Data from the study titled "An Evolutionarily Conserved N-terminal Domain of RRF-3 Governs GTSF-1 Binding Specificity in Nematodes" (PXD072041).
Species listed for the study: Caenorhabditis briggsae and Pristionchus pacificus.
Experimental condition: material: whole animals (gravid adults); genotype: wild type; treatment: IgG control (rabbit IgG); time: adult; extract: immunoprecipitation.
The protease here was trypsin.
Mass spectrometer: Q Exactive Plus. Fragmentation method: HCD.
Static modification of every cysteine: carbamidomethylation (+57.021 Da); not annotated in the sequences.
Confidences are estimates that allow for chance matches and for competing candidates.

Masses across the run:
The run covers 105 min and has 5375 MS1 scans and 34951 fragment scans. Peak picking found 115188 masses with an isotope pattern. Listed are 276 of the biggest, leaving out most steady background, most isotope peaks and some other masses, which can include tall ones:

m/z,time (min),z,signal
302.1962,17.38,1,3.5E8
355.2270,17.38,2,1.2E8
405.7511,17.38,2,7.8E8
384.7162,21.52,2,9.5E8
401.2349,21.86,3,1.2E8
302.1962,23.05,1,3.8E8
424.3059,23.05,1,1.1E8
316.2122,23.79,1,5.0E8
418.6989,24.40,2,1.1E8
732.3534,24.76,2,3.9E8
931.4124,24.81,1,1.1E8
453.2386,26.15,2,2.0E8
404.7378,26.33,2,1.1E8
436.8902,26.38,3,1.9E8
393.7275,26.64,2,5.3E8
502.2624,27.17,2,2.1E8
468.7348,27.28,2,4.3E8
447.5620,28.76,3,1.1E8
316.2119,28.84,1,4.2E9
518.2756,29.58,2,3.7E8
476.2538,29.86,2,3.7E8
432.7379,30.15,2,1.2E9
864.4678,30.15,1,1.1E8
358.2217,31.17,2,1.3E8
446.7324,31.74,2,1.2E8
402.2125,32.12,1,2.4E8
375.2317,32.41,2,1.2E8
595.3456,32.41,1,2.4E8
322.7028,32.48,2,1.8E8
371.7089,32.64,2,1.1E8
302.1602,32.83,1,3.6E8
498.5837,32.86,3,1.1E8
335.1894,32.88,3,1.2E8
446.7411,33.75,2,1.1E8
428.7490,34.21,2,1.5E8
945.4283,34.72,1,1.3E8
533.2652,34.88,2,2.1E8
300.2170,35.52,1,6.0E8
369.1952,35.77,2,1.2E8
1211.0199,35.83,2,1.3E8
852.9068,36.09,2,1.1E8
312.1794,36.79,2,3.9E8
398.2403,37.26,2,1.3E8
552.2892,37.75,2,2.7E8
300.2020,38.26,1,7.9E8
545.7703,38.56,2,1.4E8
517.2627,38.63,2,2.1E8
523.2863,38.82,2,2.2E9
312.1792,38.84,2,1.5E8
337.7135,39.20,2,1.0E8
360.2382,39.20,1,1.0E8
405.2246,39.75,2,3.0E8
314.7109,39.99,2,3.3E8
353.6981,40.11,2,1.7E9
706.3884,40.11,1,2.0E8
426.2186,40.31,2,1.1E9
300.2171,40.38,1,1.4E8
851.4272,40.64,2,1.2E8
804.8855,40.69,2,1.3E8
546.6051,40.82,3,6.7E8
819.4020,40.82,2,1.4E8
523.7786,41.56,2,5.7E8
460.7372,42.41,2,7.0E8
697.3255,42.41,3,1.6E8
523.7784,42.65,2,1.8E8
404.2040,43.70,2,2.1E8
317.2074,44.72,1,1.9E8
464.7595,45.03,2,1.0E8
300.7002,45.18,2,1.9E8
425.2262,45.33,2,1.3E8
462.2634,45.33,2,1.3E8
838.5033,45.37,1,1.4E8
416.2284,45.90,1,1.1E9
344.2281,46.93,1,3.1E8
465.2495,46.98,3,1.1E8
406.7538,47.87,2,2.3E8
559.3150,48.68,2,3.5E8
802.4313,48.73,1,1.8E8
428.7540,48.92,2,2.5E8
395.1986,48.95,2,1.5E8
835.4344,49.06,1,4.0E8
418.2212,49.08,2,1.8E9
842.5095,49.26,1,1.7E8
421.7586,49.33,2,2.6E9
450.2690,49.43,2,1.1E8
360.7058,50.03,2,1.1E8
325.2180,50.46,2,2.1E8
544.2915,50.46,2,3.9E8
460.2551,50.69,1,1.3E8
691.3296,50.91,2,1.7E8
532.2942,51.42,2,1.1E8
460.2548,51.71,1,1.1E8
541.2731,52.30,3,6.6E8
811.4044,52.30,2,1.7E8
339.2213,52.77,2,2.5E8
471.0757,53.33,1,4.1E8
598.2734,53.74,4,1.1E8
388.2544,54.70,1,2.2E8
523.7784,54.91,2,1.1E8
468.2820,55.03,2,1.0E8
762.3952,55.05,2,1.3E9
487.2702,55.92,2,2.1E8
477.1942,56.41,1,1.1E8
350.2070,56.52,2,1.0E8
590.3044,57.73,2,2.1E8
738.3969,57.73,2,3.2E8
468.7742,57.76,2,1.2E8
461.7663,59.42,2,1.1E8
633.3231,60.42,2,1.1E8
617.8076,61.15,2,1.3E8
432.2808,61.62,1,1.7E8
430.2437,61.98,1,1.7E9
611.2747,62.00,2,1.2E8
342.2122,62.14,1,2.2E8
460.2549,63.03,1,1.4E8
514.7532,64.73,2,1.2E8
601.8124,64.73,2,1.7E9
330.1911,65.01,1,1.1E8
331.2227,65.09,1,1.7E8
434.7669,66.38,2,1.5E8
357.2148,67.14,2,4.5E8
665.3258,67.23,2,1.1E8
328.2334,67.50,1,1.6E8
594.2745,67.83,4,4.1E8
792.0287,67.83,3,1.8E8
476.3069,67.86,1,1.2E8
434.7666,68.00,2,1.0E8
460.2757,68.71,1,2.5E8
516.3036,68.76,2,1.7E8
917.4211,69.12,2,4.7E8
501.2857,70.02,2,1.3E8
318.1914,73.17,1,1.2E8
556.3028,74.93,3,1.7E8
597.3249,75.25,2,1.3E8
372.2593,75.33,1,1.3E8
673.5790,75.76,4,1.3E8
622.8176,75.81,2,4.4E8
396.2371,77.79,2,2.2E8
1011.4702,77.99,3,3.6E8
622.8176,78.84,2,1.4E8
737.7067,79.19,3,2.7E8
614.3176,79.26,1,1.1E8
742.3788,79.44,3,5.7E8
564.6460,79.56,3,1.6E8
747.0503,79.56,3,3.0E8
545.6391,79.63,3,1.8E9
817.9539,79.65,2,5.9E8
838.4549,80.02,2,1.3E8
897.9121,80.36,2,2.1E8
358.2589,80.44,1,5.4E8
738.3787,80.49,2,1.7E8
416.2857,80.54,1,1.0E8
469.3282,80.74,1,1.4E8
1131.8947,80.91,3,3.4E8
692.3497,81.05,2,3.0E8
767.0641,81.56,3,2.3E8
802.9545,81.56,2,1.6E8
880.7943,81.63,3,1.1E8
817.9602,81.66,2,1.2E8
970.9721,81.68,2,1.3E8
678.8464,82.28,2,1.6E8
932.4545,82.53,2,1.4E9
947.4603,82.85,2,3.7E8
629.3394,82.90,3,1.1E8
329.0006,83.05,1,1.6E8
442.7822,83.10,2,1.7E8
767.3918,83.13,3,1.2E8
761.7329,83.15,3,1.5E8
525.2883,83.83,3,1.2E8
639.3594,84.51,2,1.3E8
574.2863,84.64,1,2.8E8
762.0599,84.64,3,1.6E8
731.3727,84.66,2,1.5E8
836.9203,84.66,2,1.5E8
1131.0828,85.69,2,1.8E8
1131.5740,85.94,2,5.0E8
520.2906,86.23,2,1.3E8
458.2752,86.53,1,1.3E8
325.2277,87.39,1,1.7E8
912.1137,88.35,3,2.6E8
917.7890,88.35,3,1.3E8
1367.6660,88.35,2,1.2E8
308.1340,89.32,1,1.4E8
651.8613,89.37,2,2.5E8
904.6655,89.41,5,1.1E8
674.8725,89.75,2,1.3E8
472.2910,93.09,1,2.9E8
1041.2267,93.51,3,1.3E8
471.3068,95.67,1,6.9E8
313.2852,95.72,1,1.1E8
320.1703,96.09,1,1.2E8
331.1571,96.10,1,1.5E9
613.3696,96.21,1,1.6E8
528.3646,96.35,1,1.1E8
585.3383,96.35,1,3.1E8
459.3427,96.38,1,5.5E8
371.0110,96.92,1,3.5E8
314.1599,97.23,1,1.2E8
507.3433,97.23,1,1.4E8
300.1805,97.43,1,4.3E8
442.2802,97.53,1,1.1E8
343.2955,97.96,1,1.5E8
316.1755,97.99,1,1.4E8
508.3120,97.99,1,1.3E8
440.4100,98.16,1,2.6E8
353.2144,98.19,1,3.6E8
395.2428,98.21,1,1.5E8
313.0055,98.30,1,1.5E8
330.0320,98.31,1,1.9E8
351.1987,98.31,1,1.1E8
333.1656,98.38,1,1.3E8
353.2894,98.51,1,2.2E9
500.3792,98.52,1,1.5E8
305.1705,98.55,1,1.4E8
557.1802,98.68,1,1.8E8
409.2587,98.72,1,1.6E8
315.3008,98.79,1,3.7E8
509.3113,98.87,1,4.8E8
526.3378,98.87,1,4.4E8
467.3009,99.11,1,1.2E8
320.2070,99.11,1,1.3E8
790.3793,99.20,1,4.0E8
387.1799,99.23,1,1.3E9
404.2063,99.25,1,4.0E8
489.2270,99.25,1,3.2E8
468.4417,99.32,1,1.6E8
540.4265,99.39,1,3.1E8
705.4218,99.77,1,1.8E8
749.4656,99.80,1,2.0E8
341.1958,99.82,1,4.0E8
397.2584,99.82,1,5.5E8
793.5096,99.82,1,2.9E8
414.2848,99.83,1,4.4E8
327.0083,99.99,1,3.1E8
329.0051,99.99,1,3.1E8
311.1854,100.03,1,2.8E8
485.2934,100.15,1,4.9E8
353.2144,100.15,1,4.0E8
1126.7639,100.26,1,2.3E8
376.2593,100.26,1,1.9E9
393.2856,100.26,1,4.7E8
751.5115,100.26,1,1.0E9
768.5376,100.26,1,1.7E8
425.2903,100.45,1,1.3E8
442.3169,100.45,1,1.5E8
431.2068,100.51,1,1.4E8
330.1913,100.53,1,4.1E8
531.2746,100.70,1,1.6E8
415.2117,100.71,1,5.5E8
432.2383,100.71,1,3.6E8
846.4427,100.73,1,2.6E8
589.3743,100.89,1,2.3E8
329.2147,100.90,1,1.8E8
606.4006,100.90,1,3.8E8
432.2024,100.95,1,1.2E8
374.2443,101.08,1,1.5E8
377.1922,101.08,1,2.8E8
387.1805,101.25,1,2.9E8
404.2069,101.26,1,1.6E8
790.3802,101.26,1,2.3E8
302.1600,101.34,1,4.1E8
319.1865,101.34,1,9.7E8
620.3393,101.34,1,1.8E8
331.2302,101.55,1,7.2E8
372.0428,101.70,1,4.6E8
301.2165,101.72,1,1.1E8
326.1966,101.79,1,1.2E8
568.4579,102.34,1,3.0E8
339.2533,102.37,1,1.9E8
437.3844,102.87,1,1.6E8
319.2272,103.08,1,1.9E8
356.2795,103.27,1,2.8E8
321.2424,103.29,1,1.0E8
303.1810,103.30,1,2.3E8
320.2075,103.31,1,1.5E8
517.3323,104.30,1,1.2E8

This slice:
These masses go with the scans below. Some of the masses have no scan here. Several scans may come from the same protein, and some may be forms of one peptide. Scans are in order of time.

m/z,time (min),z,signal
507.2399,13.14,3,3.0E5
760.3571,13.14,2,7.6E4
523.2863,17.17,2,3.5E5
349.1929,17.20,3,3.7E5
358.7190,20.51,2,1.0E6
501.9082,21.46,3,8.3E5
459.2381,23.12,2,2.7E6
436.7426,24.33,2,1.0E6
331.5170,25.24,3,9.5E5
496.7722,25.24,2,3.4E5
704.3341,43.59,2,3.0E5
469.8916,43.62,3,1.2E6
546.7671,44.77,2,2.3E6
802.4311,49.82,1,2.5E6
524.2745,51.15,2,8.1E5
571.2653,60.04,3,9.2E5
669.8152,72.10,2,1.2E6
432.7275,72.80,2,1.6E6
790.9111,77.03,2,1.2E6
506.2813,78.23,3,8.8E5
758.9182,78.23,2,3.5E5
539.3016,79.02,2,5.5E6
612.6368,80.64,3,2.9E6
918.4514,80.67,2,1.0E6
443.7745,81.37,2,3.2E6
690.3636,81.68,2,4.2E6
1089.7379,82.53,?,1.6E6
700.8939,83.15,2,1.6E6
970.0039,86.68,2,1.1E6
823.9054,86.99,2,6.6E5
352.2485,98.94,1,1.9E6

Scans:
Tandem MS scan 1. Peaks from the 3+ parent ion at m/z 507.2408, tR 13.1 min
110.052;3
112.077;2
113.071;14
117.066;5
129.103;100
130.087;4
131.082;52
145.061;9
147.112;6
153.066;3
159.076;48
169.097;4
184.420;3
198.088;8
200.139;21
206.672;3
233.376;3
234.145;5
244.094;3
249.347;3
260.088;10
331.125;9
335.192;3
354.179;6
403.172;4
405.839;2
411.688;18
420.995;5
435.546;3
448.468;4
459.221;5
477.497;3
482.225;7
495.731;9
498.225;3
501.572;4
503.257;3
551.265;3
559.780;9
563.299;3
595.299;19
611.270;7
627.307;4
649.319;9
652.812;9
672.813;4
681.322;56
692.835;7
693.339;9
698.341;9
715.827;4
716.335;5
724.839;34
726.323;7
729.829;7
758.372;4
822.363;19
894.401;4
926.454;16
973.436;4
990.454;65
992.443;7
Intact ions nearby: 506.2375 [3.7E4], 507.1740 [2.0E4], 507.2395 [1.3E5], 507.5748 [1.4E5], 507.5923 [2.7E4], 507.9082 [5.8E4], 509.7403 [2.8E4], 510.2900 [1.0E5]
What each peak is: 147.112 y1, 234.145 y2, 335.192 y3, 482.225 y4, 611.270 y5, 822.363 y7, 411.688 y7++, 990.454 y9, 495.731 y9++, 559.780 y10++, 595.299 y11++, 652.812 y12++, 435.546 y12+++, 681.322 y13++, 724.839 y14++, 159.076 b2, 331.125 b4, 627.307 b7, 698.341 b8, 129.103 y1-H2O, 130.087 y1-NH3, 758.372 y7-CH4SO, 403.172 y7-NH3++, 926.454 y9-CH4SO, 973.436 y9-NH3, 551.265 y10-NH3++, 563.299 y11-CH4SO++, 649.319 y13-CH4SO++, 672.813 y13-NH3++, 692.835 y14-CH4SO++, 715.827 y14-H2O++, 198.088 b3-H2O, 131.082 a2, 117.066 int SG-CO, 145.061 int SG, 169.097 int PA, 200.139 int AK, 244.094 int NE, 260.088 int SGD, 693.339 y14-CH4SO++ isotope, 716.335 y14-H2O++ isotope
Best hit: ASGDAKPAPNEM(+15.99)TSK
Reliability: near certain

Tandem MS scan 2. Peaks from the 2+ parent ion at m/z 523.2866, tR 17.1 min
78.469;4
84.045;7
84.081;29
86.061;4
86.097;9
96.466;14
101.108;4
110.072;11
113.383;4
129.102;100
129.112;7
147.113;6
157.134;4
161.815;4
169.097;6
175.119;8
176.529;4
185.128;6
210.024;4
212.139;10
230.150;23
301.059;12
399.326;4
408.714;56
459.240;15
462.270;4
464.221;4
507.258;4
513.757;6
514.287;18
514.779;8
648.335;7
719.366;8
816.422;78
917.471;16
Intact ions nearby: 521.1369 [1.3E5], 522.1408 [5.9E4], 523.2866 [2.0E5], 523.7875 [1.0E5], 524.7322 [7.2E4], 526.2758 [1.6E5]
What each peak is: 175.119 y1, 462.270 y4, 648.335 y6, 719.366 y7, 816.422 y8, 408.714 y8++, 917.471 y9, 459.240 y9++, 230.150 b2, 212.139 b2-H2O, 101.108 a1, 514.287 prec-H2O++, 514.779 prec-NH3++, 169.097 int PA, 84.045 immonium E-H2O, 84.081 immonium K-NH3, 86.097 immonium L/I
Best hit: KTPAGESSLR
Reliability: very likely

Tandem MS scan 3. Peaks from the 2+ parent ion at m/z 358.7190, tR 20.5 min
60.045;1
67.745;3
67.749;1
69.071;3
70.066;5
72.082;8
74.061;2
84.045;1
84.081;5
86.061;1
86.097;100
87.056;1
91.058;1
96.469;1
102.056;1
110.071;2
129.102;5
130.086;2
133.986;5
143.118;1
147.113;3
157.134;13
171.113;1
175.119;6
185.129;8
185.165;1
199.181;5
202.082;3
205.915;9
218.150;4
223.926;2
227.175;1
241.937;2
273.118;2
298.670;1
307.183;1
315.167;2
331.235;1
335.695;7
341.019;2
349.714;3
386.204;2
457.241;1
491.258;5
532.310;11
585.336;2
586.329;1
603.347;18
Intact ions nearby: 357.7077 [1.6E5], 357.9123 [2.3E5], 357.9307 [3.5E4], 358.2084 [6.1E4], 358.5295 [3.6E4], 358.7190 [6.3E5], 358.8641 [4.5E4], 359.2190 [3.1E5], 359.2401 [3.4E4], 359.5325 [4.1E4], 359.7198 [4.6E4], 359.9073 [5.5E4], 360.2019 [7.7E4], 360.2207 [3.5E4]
What each peak is: 147.113 y1, 218.150 y2, 331.235 y3, 532.310 y5, 603.347 y6, 185.129 b2, 386.204 b4, 129.102 y1-H2O, 130.086 y1-NH3, 585.336 y6-H2O, 157.134 a2, 349.714 prec-H2O++, 202.082 int SN, 273.118 int ASN, 315.167 int SNI, 60.045 immonium S, 84.081 immonium K-NH3, 86.097 immonium L/I, 87.056 immonium N
Best hit: IASNIAK
Reliability: near certain

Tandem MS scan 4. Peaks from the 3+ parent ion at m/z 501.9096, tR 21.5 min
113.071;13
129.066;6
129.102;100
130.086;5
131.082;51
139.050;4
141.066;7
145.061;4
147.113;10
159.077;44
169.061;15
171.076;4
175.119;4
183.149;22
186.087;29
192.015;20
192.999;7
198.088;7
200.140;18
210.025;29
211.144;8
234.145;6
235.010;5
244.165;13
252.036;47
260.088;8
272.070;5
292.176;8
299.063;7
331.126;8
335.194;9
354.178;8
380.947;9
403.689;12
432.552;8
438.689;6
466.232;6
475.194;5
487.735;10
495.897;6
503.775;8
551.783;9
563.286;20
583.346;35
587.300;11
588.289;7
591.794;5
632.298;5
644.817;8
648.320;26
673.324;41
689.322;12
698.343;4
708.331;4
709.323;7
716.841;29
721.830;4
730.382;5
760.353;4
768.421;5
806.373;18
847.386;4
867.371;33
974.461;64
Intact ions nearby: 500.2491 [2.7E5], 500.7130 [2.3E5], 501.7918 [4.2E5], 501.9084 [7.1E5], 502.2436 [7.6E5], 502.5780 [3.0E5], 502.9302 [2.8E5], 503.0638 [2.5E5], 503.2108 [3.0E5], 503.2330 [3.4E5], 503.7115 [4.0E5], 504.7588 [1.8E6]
Against scan 1, the neutral mass is about 15.99 Da lighter. Shared peaks include that scan's b2, b4, b8, y1, y2 and y3. Moved by the same mass, divided by the ion's charge: scan 1's y4 to 466.232, y7 to 806.373, y7++ to 403.689, y9 to 974.461, y9++ to 487.735.
What each peak is: 147.113 y1, 234.145 y2, 335.194 y3, 466.232 y4, 709.323 y6, 806.373 y7, 403.689 y7++, 974.461 y9, 487.735 y9++, 551.783 y10++, 587.300 y11++, 644.817 y12++, 673.324 y13++, 716.841 y14++, 159.077 b2, 331.126 b4, 698.343 b8, 129.102 y1-H2O, 130.086 y1-NH3, 708.331 y14-NH3++, 141.066 b2-H2O, 198.088 b3-H2O, 131.082 a2, 260.088 int SGD
Best hit: ASGDAKPAPNEMTSK
Reliability: near certain

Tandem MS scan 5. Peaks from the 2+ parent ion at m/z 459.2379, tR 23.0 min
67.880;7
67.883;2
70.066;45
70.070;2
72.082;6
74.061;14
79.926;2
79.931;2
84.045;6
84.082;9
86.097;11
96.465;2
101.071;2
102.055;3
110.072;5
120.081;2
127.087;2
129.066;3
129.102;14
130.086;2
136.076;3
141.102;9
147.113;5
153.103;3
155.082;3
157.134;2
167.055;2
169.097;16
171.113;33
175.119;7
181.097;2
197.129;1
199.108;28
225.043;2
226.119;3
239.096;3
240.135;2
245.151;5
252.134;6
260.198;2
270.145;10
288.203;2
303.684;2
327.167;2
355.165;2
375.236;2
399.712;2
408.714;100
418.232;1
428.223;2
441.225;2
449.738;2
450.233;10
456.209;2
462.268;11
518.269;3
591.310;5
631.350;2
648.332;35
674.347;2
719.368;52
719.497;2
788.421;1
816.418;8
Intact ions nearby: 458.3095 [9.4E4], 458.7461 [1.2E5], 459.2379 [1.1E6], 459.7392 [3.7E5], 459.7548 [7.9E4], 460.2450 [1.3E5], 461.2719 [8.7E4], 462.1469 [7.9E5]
Relative to scan 2, this peptide measures about 128.10 Da lighter. Recurring here: that scan's y1, y4, y6, y7, y8 and y8++.
What each peak is: 175.119 y1, 288.203 y2, 375.236 y3, 462.268 y4, 591.310 y5, 648.332 y6, 719.368 y7, 816.418 y8, 408.714 y8++, 199.108 b2, 270.145 b3, 327.167 b4, 456.209 b5, 399.712 y8-H2O++, 181.097 b2-H2O, 252.134 b3-H2O, 74.061 a1, 171.113 a2, 450.233 prec-H2O++, 101.071 int AG-CO, 129.066 int AG, 141.102 int PA-CO, 169.097 int PA, 226.119 int PAG, 70.066 immonium P, 84.045 immonium E-H2O, 86.097 immonium L/I, 102.055 immonium E
Best hit: TPAGESSLR
Reliability: near certain

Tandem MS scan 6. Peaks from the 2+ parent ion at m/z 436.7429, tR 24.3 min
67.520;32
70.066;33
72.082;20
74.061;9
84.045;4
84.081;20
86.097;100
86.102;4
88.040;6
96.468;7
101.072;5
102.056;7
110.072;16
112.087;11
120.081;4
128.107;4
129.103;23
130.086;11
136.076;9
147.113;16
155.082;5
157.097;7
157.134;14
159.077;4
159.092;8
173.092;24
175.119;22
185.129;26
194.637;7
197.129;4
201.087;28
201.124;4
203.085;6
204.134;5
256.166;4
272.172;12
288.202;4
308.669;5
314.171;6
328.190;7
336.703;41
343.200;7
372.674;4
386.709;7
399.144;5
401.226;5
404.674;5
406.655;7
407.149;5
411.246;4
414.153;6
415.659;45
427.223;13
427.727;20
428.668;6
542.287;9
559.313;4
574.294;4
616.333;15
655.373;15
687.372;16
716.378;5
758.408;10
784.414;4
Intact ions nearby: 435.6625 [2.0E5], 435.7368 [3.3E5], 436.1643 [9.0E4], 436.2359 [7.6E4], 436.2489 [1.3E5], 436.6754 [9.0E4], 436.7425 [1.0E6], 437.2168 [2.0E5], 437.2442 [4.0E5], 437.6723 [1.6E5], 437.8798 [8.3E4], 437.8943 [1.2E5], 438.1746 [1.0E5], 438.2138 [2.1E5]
What each peak is: 175.119 y1, 272.172 y2, 559.313 y4, 336.703 y5++, 401.226 y6++, 201.087 b2, 314.171 b3, 411.246 y3-NH3, 542.287 y4-NH3, 655.373 y5-NH3, 328.190 y5-NH3++, 784.414 y6-NH3, 173.092 a2, 70.066 immonium P, 84.045 immonium E-H2O, 86.097 immonium L/I, 102.056 immonium E, 112.087 immonium R-NH3
Best hit: AELMRPR
Reliability: very likely

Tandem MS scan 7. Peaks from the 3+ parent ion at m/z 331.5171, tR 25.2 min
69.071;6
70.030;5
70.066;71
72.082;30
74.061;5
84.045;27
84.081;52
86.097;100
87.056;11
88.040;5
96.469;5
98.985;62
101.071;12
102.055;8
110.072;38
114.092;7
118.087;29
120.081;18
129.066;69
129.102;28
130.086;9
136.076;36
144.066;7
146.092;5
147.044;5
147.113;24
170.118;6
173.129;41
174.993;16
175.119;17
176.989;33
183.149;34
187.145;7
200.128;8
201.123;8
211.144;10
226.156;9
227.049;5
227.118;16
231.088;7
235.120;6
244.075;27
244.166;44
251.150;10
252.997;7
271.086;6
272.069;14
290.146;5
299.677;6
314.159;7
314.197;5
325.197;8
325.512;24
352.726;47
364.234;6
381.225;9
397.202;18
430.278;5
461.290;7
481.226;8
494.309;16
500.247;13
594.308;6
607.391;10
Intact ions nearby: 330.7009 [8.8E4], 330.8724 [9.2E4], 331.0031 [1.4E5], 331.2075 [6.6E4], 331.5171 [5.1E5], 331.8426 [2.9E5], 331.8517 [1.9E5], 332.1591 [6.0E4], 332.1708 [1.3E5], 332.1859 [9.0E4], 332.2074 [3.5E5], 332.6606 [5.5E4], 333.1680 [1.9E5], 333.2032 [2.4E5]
What each peak is: 147.113 y1, 74.061 y1++, 244.166 y2, 381.225 y3, 494.309 y4, 607.391 y5, 352.726 y6++, 129.102 y1-H2O, 130.086 y1-NH3, 226.156 y2-H2O, 271.086 b2-H2O, 272.069 b2-NH3, 481.226 b4-H2O, 594.308 b5-H2O, 101.071 a1, 325.512 prec-H2O+++, 364.234 int IIH, 461.290 int PIIH, 70.066 immonium P, 84.045 immonium Q-NH3, 84.081 immonium K-NH3, 86.097 immonium L/I, 110.072 immonium H
Best hit: QCPIIHPK
Reliability: near certain

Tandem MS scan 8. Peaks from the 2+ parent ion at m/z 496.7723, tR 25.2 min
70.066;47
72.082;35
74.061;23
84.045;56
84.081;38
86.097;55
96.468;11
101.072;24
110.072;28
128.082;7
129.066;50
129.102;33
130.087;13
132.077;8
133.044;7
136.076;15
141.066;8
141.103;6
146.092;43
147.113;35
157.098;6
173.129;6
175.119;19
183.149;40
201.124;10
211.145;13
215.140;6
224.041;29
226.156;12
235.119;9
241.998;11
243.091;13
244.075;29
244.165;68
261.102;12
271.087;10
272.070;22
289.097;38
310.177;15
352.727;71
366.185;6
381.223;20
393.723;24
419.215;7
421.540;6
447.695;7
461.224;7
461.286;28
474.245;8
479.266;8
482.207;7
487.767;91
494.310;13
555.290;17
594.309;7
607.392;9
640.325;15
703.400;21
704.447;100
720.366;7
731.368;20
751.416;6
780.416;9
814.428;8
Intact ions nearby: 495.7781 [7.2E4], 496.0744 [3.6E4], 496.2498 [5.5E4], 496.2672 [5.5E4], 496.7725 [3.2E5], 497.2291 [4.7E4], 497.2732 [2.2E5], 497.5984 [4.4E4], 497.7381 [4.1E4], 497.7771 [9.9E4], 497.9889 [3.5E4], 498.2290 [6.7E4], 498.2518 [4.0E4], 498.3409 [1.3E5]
Same neutral mass as scan 7, at another charge and at about the same time. Recurring here: that scan's y1, y2, y3, y4, y5 and y6++.
What each peak is: 147.113 y1, 244.165 y2, 381.223 y3, 494.310 y4, 607.392 y5, 704.447 y6, 352.727 y6++, 289.097 b2, 129.102 y1-H2O, 130.087 y1-NH3, 226.156 y2-H2O, 271.087 b2-H2O, 272.070 b2-NH3, 482.207 b4-NH3, 594.309 b5-H2O, 731.368 b6-H2O, 366.185 b6-H2O++, 101.072 a1, 261.102 a2, 487.767 prec-H2O++, 183.149 int PI-CO, 211.145 int PI, 235.119 int HP, 461.286 int PIIH, 70.066 immonium P, 84.045 immonium Q-NH3, 84.081 immonium K-NH3, 86.097 immonium L/I, 110.072 immonium H, 133.044 immonium C(cam)
Best hit: QCPIIHPK
Reliability: near certain

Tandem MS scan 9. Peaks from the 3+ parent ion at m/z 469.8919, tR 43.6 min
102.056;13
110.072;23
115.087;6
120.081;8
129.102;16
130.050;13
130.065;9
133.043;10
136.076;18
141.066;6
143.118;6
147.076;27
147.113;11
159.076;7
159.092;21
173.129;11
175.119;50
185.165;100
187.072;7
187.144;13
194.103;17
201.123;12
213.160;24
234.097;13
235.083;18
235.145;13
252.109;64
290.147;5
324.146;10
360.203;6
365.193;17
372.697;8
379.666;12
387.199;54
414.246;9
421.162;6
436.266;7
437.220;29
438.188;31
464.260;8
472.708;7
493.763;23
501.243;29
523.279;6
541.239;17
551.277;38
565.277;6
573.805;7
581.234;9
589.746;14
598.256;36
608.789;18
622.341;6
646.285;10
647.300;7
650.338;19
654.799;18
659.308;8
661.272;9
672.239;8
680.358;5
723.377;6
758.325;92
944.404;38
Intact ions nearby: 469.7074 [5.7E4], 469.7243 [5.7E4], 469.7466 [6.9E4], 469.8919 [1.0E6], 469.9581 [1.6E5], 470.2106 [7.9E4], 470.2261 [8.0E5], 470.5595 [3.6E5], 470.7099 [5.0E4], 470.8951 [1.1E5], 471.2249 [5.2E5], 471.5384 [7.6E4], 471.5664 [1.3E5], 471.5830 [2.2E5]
What each peak is: 175.119 y1, 290.147 y2, 387.199 y3, 194.103 y3++, 501.243 y4, 661.272 y5, 758.325 y6, 379.666 y6++, 944.404 y7, 472.708 y7++, 541.239 y8++, 598.256 y9++, 654.799 y10++, 213.160 b2, 464.260 b4, 650.338 b5, 589.746 y9-NH3++, 646.285 y10-NH3++, 365.193 b6-H2O++, 185.165 a2, 436.266 a4, 252.109 int NH, 324.146 int HW, 438.188 int NHW, 551.277 int INHW, 581.234 int HWPC, 110.072 immonium H, 133.043 immonium C(cam), 159.092 immonium W
Best hit: VINHWPCNPDR
Reliability: near certain

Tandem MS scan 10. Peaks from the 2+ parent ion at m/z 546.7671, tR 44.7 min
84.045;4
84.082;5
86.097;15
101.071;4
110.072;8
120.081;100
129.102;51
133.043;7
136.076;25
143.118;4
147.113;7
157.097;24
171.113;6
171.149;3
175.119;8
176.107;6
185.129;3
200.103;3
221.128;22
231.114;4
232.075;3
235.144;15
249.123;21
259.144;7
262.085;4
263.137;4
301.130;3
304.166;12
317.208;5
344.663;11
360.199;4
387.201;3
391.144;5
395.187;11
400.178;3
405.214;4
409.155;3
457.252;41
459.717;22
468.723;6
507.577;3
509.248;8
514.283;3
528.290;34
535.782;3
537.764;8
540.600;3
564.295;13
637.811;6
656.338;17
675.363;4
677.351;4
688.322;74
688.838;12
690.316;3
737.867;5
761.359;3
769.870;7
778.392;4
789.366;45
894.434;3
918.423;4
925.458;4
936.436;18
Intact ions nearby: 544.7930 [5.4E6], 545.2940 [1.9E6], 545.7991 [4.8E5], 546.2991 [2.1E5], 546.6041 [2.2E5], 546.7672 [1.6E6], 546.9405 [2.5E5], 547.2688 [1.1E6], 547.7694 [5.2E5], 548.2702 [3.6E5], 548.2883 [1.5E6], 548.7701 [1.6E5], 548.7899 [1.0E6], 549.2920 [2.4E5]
What each peak is: 175.119 y1, 360.199 y3, 457.252 y4, 528.290 y5, 688.322 y6, 344.663 y6++, 789.366 y7, 395.187 y7++, 936.436 y8, 468.723 y8++, 157.097 b2, 304.166 b3, 405.214 b4, 918.423 b9, 459.717 y8-H2O++, 509.248 y9-H2O++, 387.201 b4-H2O, 129.102 a2, 537.764 prec-H2O++, 221.128 int FT-CO, 231.114 int FT-H2O, 232.075 int CA, 249.123 int FT, 262.085 int TC, 391.144 int FTC-H2O, 409.155 int FTC, 120.081 immonium F, 133.043 immonium C(cam)
Best hit: GVFTCAPNAR
Reliability: near certain

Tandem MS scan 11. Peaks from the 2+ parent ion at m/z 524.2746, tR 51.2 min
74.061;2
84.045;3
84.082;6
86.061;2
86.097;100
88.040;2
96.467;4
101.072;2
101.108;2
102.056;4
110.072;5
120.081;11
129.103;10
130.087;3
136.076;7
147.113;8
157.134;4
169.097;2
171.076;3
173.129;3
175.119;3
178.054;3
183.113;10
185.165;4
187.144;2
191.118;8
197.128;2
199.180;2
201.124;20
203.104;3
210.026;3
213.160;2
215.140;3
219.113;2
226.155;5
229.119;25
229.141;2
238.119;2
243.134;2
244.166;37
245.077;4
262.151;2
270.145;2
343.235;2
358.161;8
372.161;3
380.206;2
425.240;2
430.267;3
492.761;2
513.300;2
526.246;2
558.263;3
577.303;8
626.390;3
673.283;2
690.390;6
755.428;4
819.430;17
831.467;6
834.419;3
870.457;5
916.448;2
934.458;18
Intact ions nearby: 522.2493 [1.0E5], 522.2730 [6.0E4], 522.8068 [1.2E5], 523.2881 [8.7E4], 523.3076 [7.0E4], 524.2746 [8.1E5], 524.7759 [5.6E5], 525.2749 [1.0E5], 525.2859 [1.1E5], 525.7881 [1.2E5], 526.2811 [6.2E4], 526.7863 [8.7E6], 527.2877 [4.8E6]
What each peak is: 147.113 y1, 244.166 y2, 343.235 y3, 430.267 y4, 577.303 y5, 690.390 y6, 819.430 y7, 934.458 y8, 229.119 b2, 358.161 b3, 129.103 y1-H2O, 130.087 y1-NH3, 226.155 y2-H2O, 626.390 y6-CH4SO, 755.428 y7-CH4SO, 870.457 y8-CH4SO, 916.448 y8-H2O, 201.124 a2, 197.128 int VP, 215.140 int EL-CO, 243.134 int EL, 245.077 int DE, 84.045 immonium E-H2O, 84.082 immonium K-NH3, 86.097 immonium L/I, 88.040 immonium D, 101.108 immonium K, 102.056 immonium E
Best hit: LDELM(+15.99)SVPK
Reliability: near certain

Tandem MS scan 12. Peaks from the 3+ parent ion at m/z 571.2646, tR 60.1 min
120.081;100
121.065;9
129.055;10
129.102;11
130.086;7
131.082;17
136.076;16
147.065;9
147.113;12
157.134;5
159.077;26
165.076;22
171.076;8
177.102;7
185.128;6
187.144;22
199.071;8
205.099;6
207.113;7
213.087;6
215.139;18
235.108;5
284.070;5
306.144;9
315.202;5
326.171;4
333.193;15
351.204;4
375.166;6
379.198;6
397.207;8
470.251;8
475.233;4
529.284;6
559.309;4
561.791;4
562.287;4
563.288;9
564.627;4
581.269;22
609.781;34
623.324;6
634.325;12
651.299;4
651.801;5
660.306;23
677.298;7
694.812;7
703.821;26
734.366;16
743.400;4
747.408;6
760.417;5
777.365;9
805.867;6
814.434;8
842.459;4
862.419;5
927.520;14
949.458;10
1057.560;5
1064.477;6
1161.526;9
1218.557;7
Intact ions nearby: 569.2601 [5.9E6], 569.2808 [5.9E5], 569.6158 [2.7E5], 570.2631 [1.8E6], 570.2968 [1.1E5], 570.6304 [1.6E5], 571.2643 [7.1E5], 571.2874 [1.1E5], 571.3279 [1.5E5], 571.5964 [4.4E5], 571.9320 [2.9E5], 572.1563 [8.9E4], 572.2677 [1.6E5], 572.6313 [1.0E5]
What each peak is: 147.113 y1, 333.193 y2, 470.251 y3, 734.366 y5, 862.419 y6, 949.458 y7, 475.233 y7++, 1064.477 y8, 1161.526 y9, 581.269 y9++, 1218.557 y10, 609.781 y10++, 660.306 y11++, 703.821 y12++, 777.365 y13++, 805.867 y14++, 159.077 b2, 306.144 b3, 129.102 y1-H2O, 130.086 y1-NH3, 651.299 y11-H2O++, 651.801 y11-NH3++, 694.812 y12-H2O++, 375.166 b4-H2O, 131.082 a2, 177.102 int GF-CO, 205.099 int GF, 207.113 int FS-CO, 213.087 int PD, 235.108 int FS, 120.081 immonium F, 136.076 immonium Y
Best hit: TGFSTGPDSQYTHWK
Reliability: near certain
Likely interfering peptide: TLLAEEVAPAK (2+), giving 215.139 b2, 315.202 y3, 743.400 y7, 814.434 y8, 927.520 y9

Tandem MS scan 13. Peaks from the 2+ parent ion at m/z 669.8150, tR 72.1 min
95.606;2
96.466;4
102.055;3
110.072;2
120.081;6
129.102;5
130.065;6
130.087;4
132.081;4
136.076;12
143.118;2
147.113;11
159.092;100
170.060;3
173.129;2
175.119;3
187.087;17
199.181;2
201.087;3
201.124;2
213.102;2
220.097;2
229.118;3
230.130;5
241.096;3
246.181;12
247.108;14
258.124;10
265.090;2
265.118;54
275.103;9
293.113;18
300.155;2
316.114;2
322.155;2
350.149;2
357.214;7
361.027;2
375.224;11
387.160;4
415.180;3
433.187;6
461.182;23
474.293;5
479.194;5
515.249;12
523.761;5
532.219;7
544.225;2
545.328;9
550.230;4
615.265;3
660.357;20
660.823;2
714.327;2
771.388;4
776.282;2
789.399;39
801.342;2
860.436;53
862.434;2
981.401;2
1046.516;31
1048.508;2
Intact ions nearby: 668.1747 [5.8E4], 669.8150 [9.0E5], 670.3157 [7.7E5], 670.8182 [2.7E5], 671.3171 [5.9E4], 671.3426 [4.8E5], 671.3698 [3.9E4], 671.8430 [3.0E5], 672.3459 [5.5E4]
What each peak is: 147.113 y1, 246.181 y2, 375.224 y3, 474.293 y4, 545.328 y5, 660.357 y6, 789.399 y7, 860.436 y8, 1046.516 y9, 523.761 y9++, 293.113 b2, 479.194 b3, 550.230 b4, 129.102 y1-H2O, 130.087 y1-NH3, 357.214 y3-H2O, 771.388 y7-H2O, 515.249 y9-NH3++, 275.103 b2-H2O, 461.182 b3-H2O, 532.219 b4-H2O, 776.282 b6-H2O, 102.055 a1, 265.118 a2, 201.087 int AE, 201.124 int VE-CO, 229.118 int VE, 230.130 int WA-CO, 258.124 int WA, 300.155 int AVE, 316.114 int AED, 322.155 int YW-CO, 350.149 int YW, 415.180 int EDAV, 136.076 immonium Y, 159.092 immonium W
Best hit: EYWAEDAVEVK
Reliability: near certain

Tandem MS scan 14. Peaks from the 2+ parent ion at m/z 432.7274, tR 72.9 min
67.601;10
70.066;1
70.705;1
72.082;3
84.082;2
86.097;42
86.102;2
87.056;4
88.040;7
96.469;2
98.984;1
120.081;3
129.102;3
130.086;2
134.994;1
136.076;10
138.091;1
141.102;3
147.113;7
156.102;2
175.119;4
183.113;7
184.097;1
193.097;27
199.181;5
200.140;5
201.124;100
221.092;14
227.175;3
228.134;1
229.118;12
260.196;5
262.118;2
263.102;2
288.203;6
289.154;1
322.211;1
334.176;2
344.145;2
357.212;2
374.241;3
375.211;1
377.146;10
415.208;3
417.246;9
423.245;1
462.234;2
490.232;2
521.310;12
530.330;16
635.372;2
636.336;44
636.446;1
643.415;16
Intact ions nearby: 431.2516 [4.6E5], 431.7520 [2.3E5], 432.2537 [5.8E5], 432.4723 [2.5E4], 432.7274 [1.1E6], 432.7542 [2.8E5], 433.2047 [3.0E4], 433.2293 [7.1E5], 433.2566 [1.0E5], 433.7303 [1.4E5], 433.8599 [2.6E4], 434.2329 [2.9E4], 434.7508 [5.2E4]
What each peak is: 147.113 y1, 260.196 y2, 374.241 y3, 521.310 y4, 636.336 y5, 375.211 y6++, 229.118 b2, 344.145 b3, 129.102 y1-H2O, 130.086 y1-NH3, 357.212 y3-NH3, 88.040 a1, 201.124 a2, 200.140 int NI-CO, 228.134 int NI, 262.118 int FN, 263.102 int DF, 377.146 int DFN, 490.232 int LDFN, 84.082 immonium K-NH3, 86.097 immonium L/I, 87.056 immonium N, 120.081 immonium F
Best hit: DLDFNIK
Reliability: very likely

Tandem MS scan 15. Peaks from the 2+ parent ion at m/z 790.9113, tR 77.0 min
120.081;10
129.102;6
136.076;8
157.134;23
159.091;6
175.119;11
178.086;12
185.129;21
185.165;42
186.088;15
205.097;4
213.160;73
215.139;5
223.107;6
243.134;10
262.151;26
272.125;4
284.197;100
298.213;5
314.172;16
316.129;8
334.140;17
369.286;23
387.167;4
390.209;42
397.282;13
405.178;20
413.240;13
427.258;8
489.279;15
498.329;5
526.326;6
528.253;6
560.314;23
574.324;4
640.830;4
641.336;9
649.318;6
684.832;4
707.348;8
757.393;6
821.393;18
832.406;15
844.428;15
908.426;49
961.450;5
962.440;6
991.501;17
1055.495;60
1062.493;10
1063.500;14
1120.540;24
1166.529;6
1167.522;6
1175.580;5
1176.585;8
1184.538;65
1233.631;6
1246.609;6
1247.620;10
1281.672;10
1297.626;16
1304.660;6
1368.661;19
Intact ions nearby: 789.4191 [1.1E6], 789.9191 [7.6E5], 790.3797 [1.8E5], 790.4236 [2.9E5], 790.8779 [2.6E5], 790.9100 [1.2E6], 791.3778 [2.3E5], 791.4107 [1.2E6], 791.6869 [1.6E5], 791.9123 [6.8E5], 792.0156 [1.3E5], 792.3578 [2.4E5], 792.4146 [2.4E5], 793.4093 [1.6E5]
What each peak is: 175.119 y1, 262.151 y2, 390.209 y3, 489.279 y4, 560.314 y5, 707.348 y6, 821.393 y7, 908.426 y8, 1055.495 y9, 528.253 y9++, 1184.538 y10, 1297.626 y11, 649.318 y11++, 1368.661 y12, 684.832 y12++, 213.160 b2, 284.197 b3, 397.282 b4, 526.326 b5, 757.393 y7-CH4SO, 844.428 y8-CH4SO, 991.501 y9-CH4SO, 1120.540 y10-CH4SO, 1166.529 y10-H2O, 1167.522 y10-NH3, 1233.631 y11-CH4SO, 1304.660 y12-CH4SO, 185.165 a2, 369.286 a4, 498.329 a5, 157.134 int LA-CO, 185.129 int LA, 215.139 int IE-CO, 243.134 int IE, 298.213 int LAI, 314.172 int AIE, 427.258 int LAIE, 120.081 immonium F
Best hit: VLAIEFSNM(+15.99)AVQSR
Reliability: near certain

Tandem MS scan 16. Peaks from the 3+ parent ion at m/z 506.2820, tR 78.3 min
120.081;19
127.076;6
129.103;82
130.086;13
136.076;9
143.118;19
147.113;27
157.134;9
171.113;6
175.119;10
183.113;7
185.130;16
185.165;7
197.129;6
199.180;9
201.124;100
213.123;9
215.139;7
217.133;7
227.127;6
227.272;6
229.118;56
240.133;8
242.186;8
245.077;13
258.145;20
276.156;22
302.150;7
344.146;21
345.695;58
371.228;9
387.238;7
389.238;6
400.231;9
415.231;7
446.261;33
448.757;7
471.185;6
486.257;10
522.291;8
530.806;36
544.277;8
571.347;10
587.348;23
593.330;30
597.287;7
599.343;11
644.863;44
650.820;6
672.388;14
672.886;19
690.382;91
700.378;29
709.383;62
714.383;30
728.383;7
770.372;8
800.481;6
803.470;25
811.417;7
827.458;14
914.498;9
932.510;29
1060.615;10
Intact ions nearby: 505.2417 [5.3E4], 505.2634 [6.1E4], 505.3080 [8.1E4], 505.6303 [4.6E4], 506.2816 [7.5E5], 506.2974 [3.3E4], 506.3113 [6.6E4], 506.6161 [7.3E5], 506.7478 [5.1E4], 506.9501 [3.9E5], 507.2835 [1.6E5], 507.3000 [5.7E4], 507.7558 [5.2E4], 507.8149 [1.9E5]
What each peak is: 147.113 y1, 276.156 y2, 389.238 y3, 446.261 y4, 593.330 y5, 690.382 y6, 345.695 y6++, 803.470 y7, 932.510 y8, 530.806 y9++, 587.348 y10++, 644.863 y11++, 709.383 y12++, 229.118 b2, 344.146 b3, 827.458 b7, 129.103 y1-H2O, 130.086 y1-NH3, 258.145 y2-H2O, 371.228 y3-H2O, 914.498 y8-H2O, 522.291 y9-NH3++, 700.378 y12-H2O++, 201.124 a2, 143.118 int GI-CO, 171.113 int GI, 242.186 int IK, 245.077 int ED, 302.150 int PFG, 415.231 int LPFG, 486.257 int EDIK, 544.277 int PFGIE, 120.081 immonium F
Best hit: VEDIKELPFGIEK
Reliability: near certain

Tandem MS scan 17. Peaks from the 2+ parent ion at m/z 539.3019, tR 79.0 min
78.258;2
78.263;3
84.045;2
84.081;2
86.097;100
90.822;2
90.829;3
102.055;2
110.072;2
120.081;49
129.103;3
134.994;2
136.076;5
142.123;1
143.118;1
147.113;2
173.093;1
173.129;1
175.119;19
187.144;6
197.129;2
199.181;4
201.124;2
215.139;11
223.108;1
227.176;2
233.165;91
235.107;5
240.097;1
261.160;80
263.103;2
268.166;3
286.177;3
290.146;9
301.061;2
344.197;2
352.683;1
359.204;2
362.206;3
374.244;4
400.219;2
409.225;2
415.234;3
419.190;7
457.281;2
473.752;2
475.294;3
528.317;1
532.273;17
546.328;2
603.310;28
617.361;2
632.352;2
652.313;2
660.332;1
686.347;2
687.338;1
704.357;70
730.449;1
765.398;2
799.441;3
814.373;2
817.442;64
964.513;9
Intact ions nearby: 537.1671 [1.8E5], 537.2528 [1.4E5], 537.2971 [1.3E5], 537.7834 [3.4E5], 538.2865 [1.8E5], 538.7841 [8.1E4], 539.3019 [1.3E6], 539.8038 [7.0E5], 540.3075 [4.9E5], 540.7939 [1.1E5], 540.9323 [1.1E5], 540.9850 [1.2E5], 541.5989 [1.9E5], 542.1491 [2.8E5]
What each peak is: 175.119 y1, 290.146 y2, 419.190 y3, 532.273 y4, 603.310 y5, 704.357 y6, 352.683 y6++, 817.442 y7, 409.225 y7++, 964.513 y8, 261.160 b2, 374.244 b3, 475.294 b4, 546.328 b5, 686.347 y6-H2O, 687.338 y6-NH3, 400.219 y7-H2O++, 473.752 y8-H2O++, 457.281 b4-H2O, 528.317 b5-H2O, 233.165 a2, 173.093 int TA, 187.144 int IT-CO, 197.129 int IT-H2O, 215.139 int IT, 268.166 int ITA-H2O, 286.177 int ITA, 344.197 int FIT-H2O, 362.206 int FIT, 84.045 immonium E-H2O, 86.097 immonium L/I, 102.055 immonium E, 120.081 immonium F
Best hit: LFITAIEDR
Reliability: near certain

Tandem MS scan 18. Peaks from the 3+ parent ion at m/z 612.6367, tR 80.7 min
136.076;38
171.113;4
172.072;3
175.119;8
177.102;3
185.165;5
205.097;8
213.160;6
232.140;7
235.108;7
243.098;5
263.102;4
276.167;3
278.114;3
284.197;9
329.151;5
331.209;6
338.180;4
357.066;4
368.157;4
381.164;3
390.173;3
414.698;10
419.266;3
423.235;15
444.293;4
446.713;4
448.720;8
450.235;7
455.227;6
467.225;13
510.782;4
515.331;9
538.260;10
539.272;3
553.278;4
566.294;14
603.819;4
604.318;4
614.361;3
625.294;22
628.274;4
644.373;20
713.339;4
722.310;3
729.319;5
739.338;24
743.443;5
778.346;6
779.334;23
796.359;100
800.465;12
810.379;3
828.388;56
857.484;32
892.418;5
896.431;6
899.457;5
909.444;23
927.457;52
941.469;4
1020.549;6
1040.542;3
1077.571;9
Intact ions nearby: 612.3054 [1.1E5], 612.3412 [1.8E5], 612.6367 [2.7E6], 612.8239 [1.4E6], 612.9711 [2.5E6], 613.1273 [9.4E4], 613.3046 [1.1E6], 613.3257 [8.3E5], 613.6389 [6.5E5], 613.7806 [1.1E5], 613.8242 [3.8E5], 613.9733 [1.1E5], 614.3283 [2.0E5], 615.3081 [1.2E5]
What each peak is: 175.119 y1, 276.167 y2, 423.235 y3, 538.260 y4, 625.294 y5, 739.338 y6, 796.359 y7, 909.444 y8, 455.227 y8++, 338.180 b3, 467.225 b4, 566.294 b5, 828.388 b7, 414.698 b7++, 927.457 b8, 1040.542 b9, 722.310 y6-NH3, 778.346 y7-H2O, 779.334 y7-NH3, 390.173 y7-NH3++, 892.418 y8-NH3, 446.713 y8-NH3++, 810.379 b7-H2O, 899.457 a8, 171.113 int LG, 172.072 int GN, 185.165 int VL-CO, 213.160 int VL, 235.108 int FD-CO, 263.102 int FD, 368.157 int THE
Best hit: VTHEVFDVLGNSDFTR
Reliability: near certain

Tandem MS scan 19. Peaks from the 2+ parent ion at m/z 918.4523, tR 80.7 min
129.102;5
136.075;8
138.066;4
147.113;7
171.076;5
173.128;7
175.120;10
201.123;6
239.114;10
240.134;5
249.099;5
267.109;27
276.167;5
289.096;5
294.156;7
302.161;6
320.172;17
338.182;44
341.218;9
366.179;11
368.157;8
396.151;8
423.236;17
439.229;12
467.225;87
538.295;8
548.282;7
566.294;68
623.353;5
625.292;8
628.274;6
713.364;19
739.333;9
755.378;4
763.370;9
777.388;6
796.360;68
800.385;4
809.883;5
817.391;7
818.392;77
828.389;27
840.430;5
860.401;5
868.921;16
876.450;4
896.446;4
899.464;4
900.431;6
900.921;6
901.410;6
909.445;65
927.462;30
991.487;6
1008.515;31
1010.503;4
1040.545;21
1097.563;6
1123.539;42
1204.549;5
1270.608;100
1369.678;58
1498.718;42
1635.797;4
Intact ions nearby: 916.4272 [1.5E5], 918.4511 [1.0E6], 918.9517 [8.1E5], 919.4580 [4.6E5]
The same neutral mass as scan 18, in a different charge state and at about the same time. Shared peaks include that scan's b9, y1, y2, y3, y5, y6, y7 and y8.
What each peak is: 175.120 y1, 276.167 y2, 423.236 y3, 625.292 y5, 739.333 y6, 796.360 y7, 909.445 y8, 1008.515 y9, 1123.539 y10, 1270.608 y11, 1369.678 y12, 1498.718 y13, 818.392 y14++, 868.921 y15++, 201.123 b2, 338.182 b3, 467.225 b4, 566.294 b5, 713.364 b6, 828.389 b7, 927.462 b8, 1040.545 b9, 1097.563 b10, 991.487 y9-NH3, 809.883 y14-NH3++, 860.401 y15-NH3++, 320.172 b3-H2O, 548.282 b5-H2O, 173.128 a2, 439.229 a4, 538.295 a5, 899.464 a8, 239.114 int TH, 249.099 int HE-H2O, 267.109 int HE, 366.179 int HEV, 368.157 int THE
Best hit: VTHEVFDVLGNSDFTR
Reliability: near certain

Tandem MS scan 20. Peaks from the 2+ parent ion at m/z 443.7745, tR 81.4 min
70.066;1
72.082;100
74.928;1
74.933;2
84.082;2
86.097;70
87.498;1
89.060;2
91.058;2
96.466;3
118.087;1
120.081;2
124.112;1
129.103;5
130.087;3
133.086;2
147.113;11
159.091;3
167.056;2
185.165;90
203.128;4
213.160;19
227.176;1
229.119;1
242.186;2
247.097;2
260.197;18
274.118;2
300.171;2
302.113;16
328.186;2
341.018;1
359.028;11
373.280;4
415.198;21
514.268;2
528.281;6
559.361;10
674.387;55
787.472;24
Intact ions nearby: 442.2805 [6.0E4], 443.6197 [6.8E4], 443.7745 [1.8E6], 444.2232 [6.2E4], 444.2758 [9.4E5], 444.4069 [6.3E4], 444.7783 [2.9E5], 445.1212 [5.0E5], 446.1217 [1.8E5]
What each peak is: 147.113 y1, 260.197 y2, 373.280 y3, 559.361 y4, 674.387 y5, 787.472 y6, 213.160 b2, 328.186 b3, 514.268 b4, 129.103 y1-H2O, 130.087 y1-NH3, 242.186 y2-H2O, 185.165 a2, 227.176 int II, 229.119 int ID, 274.118 int DW-CO, 300.171 int WI, 302.113 int DW, 415.198 int IDW, 528.281 int IDWI, 72.082 immonium V, 84.082 immonium K-NH3, 86.097 immonium L/I, 159.091 immonium W
Best hit: VIDWIIK
Reliability: likely
Not ruled out: VLDWILK, long shot
These differ only by I and L, which have the same mass.

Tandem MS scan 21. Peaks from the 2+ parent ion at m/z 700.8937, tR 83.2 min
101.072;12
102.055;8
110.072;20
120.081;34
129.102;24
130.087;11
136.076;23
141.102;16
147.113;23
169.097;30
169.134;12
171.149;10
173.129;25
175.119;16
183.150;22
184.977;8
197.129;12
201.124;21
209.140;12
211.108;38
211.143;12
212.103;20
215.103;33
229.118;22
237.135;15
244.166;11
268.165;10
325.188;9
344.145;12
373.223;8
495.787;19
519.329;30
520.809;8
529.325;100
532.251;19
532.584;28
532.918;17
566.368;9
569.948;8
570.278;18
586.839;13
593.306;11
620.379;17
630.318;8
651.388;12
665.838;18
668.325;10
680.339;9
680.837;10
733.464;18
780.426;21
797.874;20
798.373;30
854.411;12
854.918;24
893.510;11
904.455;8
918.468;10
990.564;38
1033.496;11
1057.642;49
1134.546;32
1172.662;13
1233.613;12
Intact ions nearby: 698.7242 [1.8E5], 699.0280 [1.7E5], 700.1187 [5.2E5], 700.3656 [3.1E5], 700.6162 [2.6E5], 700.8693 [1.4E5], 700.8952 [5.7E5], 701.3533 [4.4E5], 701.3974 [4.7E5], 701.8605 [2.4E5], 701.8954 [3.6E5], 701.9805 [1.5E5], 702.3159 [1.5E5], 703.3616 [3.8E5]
What each peak is: 147.113 y1, 519.329 y4, 620.379 y5, 733.464 y6, 1057.642 y9, 529.325 y9++, 1172.662 y10, 586.839 y10++, 229.118 b2, 344.145 b3, 668.325 b6, 129.102 y1-H2O, 130.087 y1-NH3, 520.809 y9-NH3++, 211.108 b2-H2O, 102.055 a1, 201.124 a2, 325.188 int PNL, 373.223 int PFK, 120.081 immonium F
Best hit: (+42.01)-SVDPNLLTPFKK
Reliability: near certain

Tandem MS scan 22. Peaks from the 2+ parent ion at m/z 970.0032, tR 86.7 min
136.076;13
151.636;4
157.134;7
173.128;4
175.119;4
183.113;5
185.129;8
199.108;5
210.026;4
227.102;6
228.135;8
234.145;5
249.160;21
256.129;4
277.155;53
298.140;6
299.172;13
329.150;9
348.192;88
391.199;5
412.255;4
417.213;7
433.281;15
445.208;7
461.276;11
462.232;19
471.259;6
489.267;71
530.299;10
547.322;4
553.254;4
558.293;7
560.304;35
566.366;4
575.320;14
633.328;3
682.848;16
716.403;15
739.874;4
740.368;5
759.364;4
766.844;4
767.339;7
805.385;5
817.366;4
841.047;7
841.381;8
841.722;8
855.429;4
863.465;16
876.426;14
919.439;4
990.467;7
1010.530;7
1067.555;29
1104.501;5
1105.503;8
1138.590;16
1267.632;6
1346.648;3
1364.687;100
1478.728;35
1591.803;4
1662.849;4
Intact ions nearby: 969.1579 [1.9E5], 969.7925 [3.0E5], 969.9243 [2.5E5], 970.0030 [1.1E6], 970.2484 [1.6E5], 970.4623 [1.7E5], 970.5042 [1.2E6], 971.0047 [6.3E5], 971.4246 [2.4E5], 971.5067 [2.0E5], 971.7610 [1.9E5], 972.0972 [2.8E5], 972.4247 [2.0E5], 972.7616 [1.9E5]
What each peak is: 234.145 y2, 489.267 y5, 560.304 y6, 863.465 y9, 1010.530 y10, 1067.555 y11, 1138.590 y12, 1267.632 y13, 1364.687 y14, 682.848 y14++, 1478.728 y15, 739.874 y15++, 1591.803 y16, 1662.849 y17, 277.155 b2, 348.192 b3, 461.276 b4, 575.320 b5, 471.259 y5-H2O, 558.293 b5-NH3, 855.429 b8-NH3, 249.160 a2, 433.281 a4, 547.322 a5, 157.134 int AI-CO, 185.129 int AI, 199.108 int PE-CO, 227.102 int PE, 228.135 int IN, 256.129 int PGT, 298.140 int PEA, 299.172 int AIN, 462.232 int YAIN, 136.076 immonium Y
Best hit: LYAINPEAGFFGVAPGTSK
Reliability: near certain

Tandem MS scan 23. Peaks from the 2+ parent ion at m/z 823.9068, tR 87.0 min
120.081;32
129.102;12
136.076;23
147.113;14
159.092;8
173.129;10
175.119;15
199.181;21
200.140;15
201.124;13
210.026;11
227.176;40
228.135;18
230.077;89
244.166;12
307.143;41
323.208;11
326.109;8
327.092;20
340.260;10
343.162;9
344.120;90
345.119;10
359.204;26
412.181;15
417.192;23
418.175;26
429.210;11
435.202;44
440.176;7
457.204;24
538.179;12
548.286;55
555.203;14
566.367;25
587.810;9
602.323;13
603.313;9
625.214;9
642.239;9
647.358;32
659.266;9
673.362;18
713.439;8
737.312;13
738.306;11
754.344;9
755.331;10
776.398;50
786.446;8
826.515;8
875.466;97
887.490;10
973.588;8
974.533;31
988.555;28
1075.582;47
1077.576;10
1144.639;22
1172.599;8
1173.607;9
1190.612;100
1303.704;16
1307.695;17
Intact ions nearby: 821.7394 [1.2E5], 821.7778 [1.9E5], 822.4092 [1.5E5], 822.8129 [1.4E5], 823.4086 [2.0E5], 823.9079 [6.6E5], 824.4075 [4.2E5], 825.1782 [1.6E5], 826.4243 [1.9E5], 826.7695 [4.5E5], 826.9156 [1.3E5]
What each peak is: 147.113 y1, 307.143 y2, 435.202 y3, 548.286 y4, 647.358 y5, 776.398 y6, 875.466 y7, 988.555 y8, 1075.582 y9, 1190.612 y10, 1303.704 y11, 230.077 b2, 344.120 b3, 457.204 b4, 659.266 b6, 129.102 y1-H2O, 417.192 y3-H2O, 418.175 y3-NH3, 1172.599 y10-H2O, 326.109 b3-H2O, 327.092 b3-NH3, 440.176 b4-NH3, 555.203 b5-NH3, 642.239 b6-NH3, 754.344 b7-H2O, 429.210 a4, 173.129 int SI-CO, 200.140 int NL-CO, 201.124 int SI, 228.135 int NL, 343.162 int NLD, 1173.607 y10-H2O isotope
Best hit: DNNLDSIVEVIQCK
Reliability: near certain

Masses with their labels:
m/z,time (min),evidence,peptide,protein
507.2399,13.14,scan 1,ASGDAKPAPNEM(+15.99)TSK,Serine/threonine-protein phosphatase (A0A2A6BZX7)
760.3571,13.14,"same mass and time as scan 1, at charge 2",ASGDAKPAPNEM(+15.99)TSK,Serine/threonine-protein phosphatase (A0A2A6BZX7)
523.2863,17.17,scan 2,KTPAGESSLR,Phosphoenolpyruvate carboxykinase [GTP] (A0A2A6BPQ9)
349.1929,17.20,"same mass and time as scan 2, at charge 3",KTPAGESSLR,Phosphoenolpyruvate carboxykinase [GTP] (A0A2A6BPQ9)
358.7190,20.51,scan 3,IASNIAK,Phosphoenolpyruvate carboxykinase [GTP] (A0A2A6BPQ9)
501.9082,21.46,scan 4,ASGDAKPAPNEMTSK,Serine/threonine-protein phosphatase (A0A2A6BZX7)
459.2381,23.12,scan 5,TPAGESSLR,Phosphoenolpyruvate carboxykinase [GTP] (A0A2A6BPQ9)
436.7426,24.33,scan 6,AELMRPR,Phosphoenolpyruvate carboxykinase [GTP] (A0A2A6BPQ9)
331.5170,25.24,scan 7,QCPIIHPK,Phosphoenolpyruvate carboxykinase [GTP] (A0A2A6BPQ9)
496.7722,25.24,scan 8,QCPIIHPK,Phosphoenolpyruvate carboxykinase [GTP] (A0A2A6BPQ9)
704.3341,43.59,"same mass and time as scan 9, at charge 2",VINHWPCNPDR,Phosphoenolpyruvate carboxykinase [GTP] (A0A2A6BPQ9)
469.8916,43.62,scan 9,VINHWPCNPDR,Phosphoenolpyruvate carboxykinase [GTP] (A0A2A6BPQ9)
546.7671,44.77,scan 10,GVFTCAPNAR,Serine/threonine-protein phosphatase (A0A2A6BZX7)
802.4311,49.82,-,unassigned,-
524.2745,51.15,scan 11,LDELM(+15.99)SVPK,Phosphoenolpyruvate carboxykinase [GTP] (A0A2A6BPQ9)
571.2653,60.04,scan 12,TGFSTGPDSQYTHWK,Serine/threonine-protein phosphatase (A0A2A6BZX7)
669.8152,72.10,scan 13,EYWAEDAVEVK,Phosphoenolpyruvate carboxykinase [GTP] (A0A2A6BPQ9)
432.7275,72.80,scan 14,DLDFNIK,Serine/threonine-protein phosphatase (A0A2A6BZX7)
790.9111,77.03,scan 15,VLAIEFSNM(+15.99)AVQSR,Serine/threonine-protein phosphatase (A0A2A6BZX7)
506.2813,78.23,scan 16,VEDIKELPFGIEK,Serine/threonine-protein phosphatase (A0A2A6BZX7)
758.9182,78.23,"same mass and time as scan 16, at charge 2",VEDIKELPFGIEK,Serine/threonine-protein phosphatase (A0A2A6BZX7)
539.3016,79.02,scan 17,LFITAIEDR,Serine/threonine-protein phosphatase (A0A2A6BZX7)
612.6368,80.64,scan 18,VTHEVFDVLGNSDFTR,Phosphoenolpyruvate carboxykinase [GTP] (A0A2A6BPQ9)
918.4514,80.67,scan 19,VTHEVFDVLGNSDFTR,Phosphoenolpyruvate carboxykinase [GTP] (A0A2A6BPQ9)
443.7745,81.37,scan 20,VIDWIIK (I or L uncertain),Phosphoenolpyruvate carboxykinase [GTP] (A0A2A6BPQ9)
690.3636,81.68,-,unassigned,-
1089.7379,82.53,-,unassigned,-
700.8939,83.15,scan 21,(+42.01)-SVDPNLLTPFKK,Phosphoenolpyruvate carboxykinase [GTP] (A0A2A6BPQ9)
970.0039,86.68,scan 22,LYAINPEAGFFGVAPGTSK,Phosphoenolpyruvate carboxykinase [GTP] (A0A2A6BPQ9)
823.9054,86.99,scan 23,DNNLDSIVEVIQCK,Serine/threonine-protein phosphatase (A0A2A6BZX7)
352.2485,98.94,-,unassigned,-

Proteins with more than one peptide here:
- Scans 1, 4, 10, 12, 14, 15, 16, 17 and 23: 8 peptides of Serine/threonine-protein phosphatase (WBGene00102508, A0A2A6BZX7, Pristionchus pacificus). These scans cover residues 687-701, 765-778, 783-809, 852-860, 953-967, 987-996 and 1000-1006 of its 1389 residues.
- Scans 2, 3, 5, 6, 7, 8, 9, 11, 13, 18, 19, 20, 21 and 22: 12 peptides of Phosphoenolpyruvate carboxykinase [GTP] (WBGene00203302, A0A2A6BPQ9, Pristionchus pacificus). These scans cover residues 2-22, 65-71, 207-222, 237-247, 281-287, 355-373, 426-433, 549-555 and 588-607 of its 636 residues.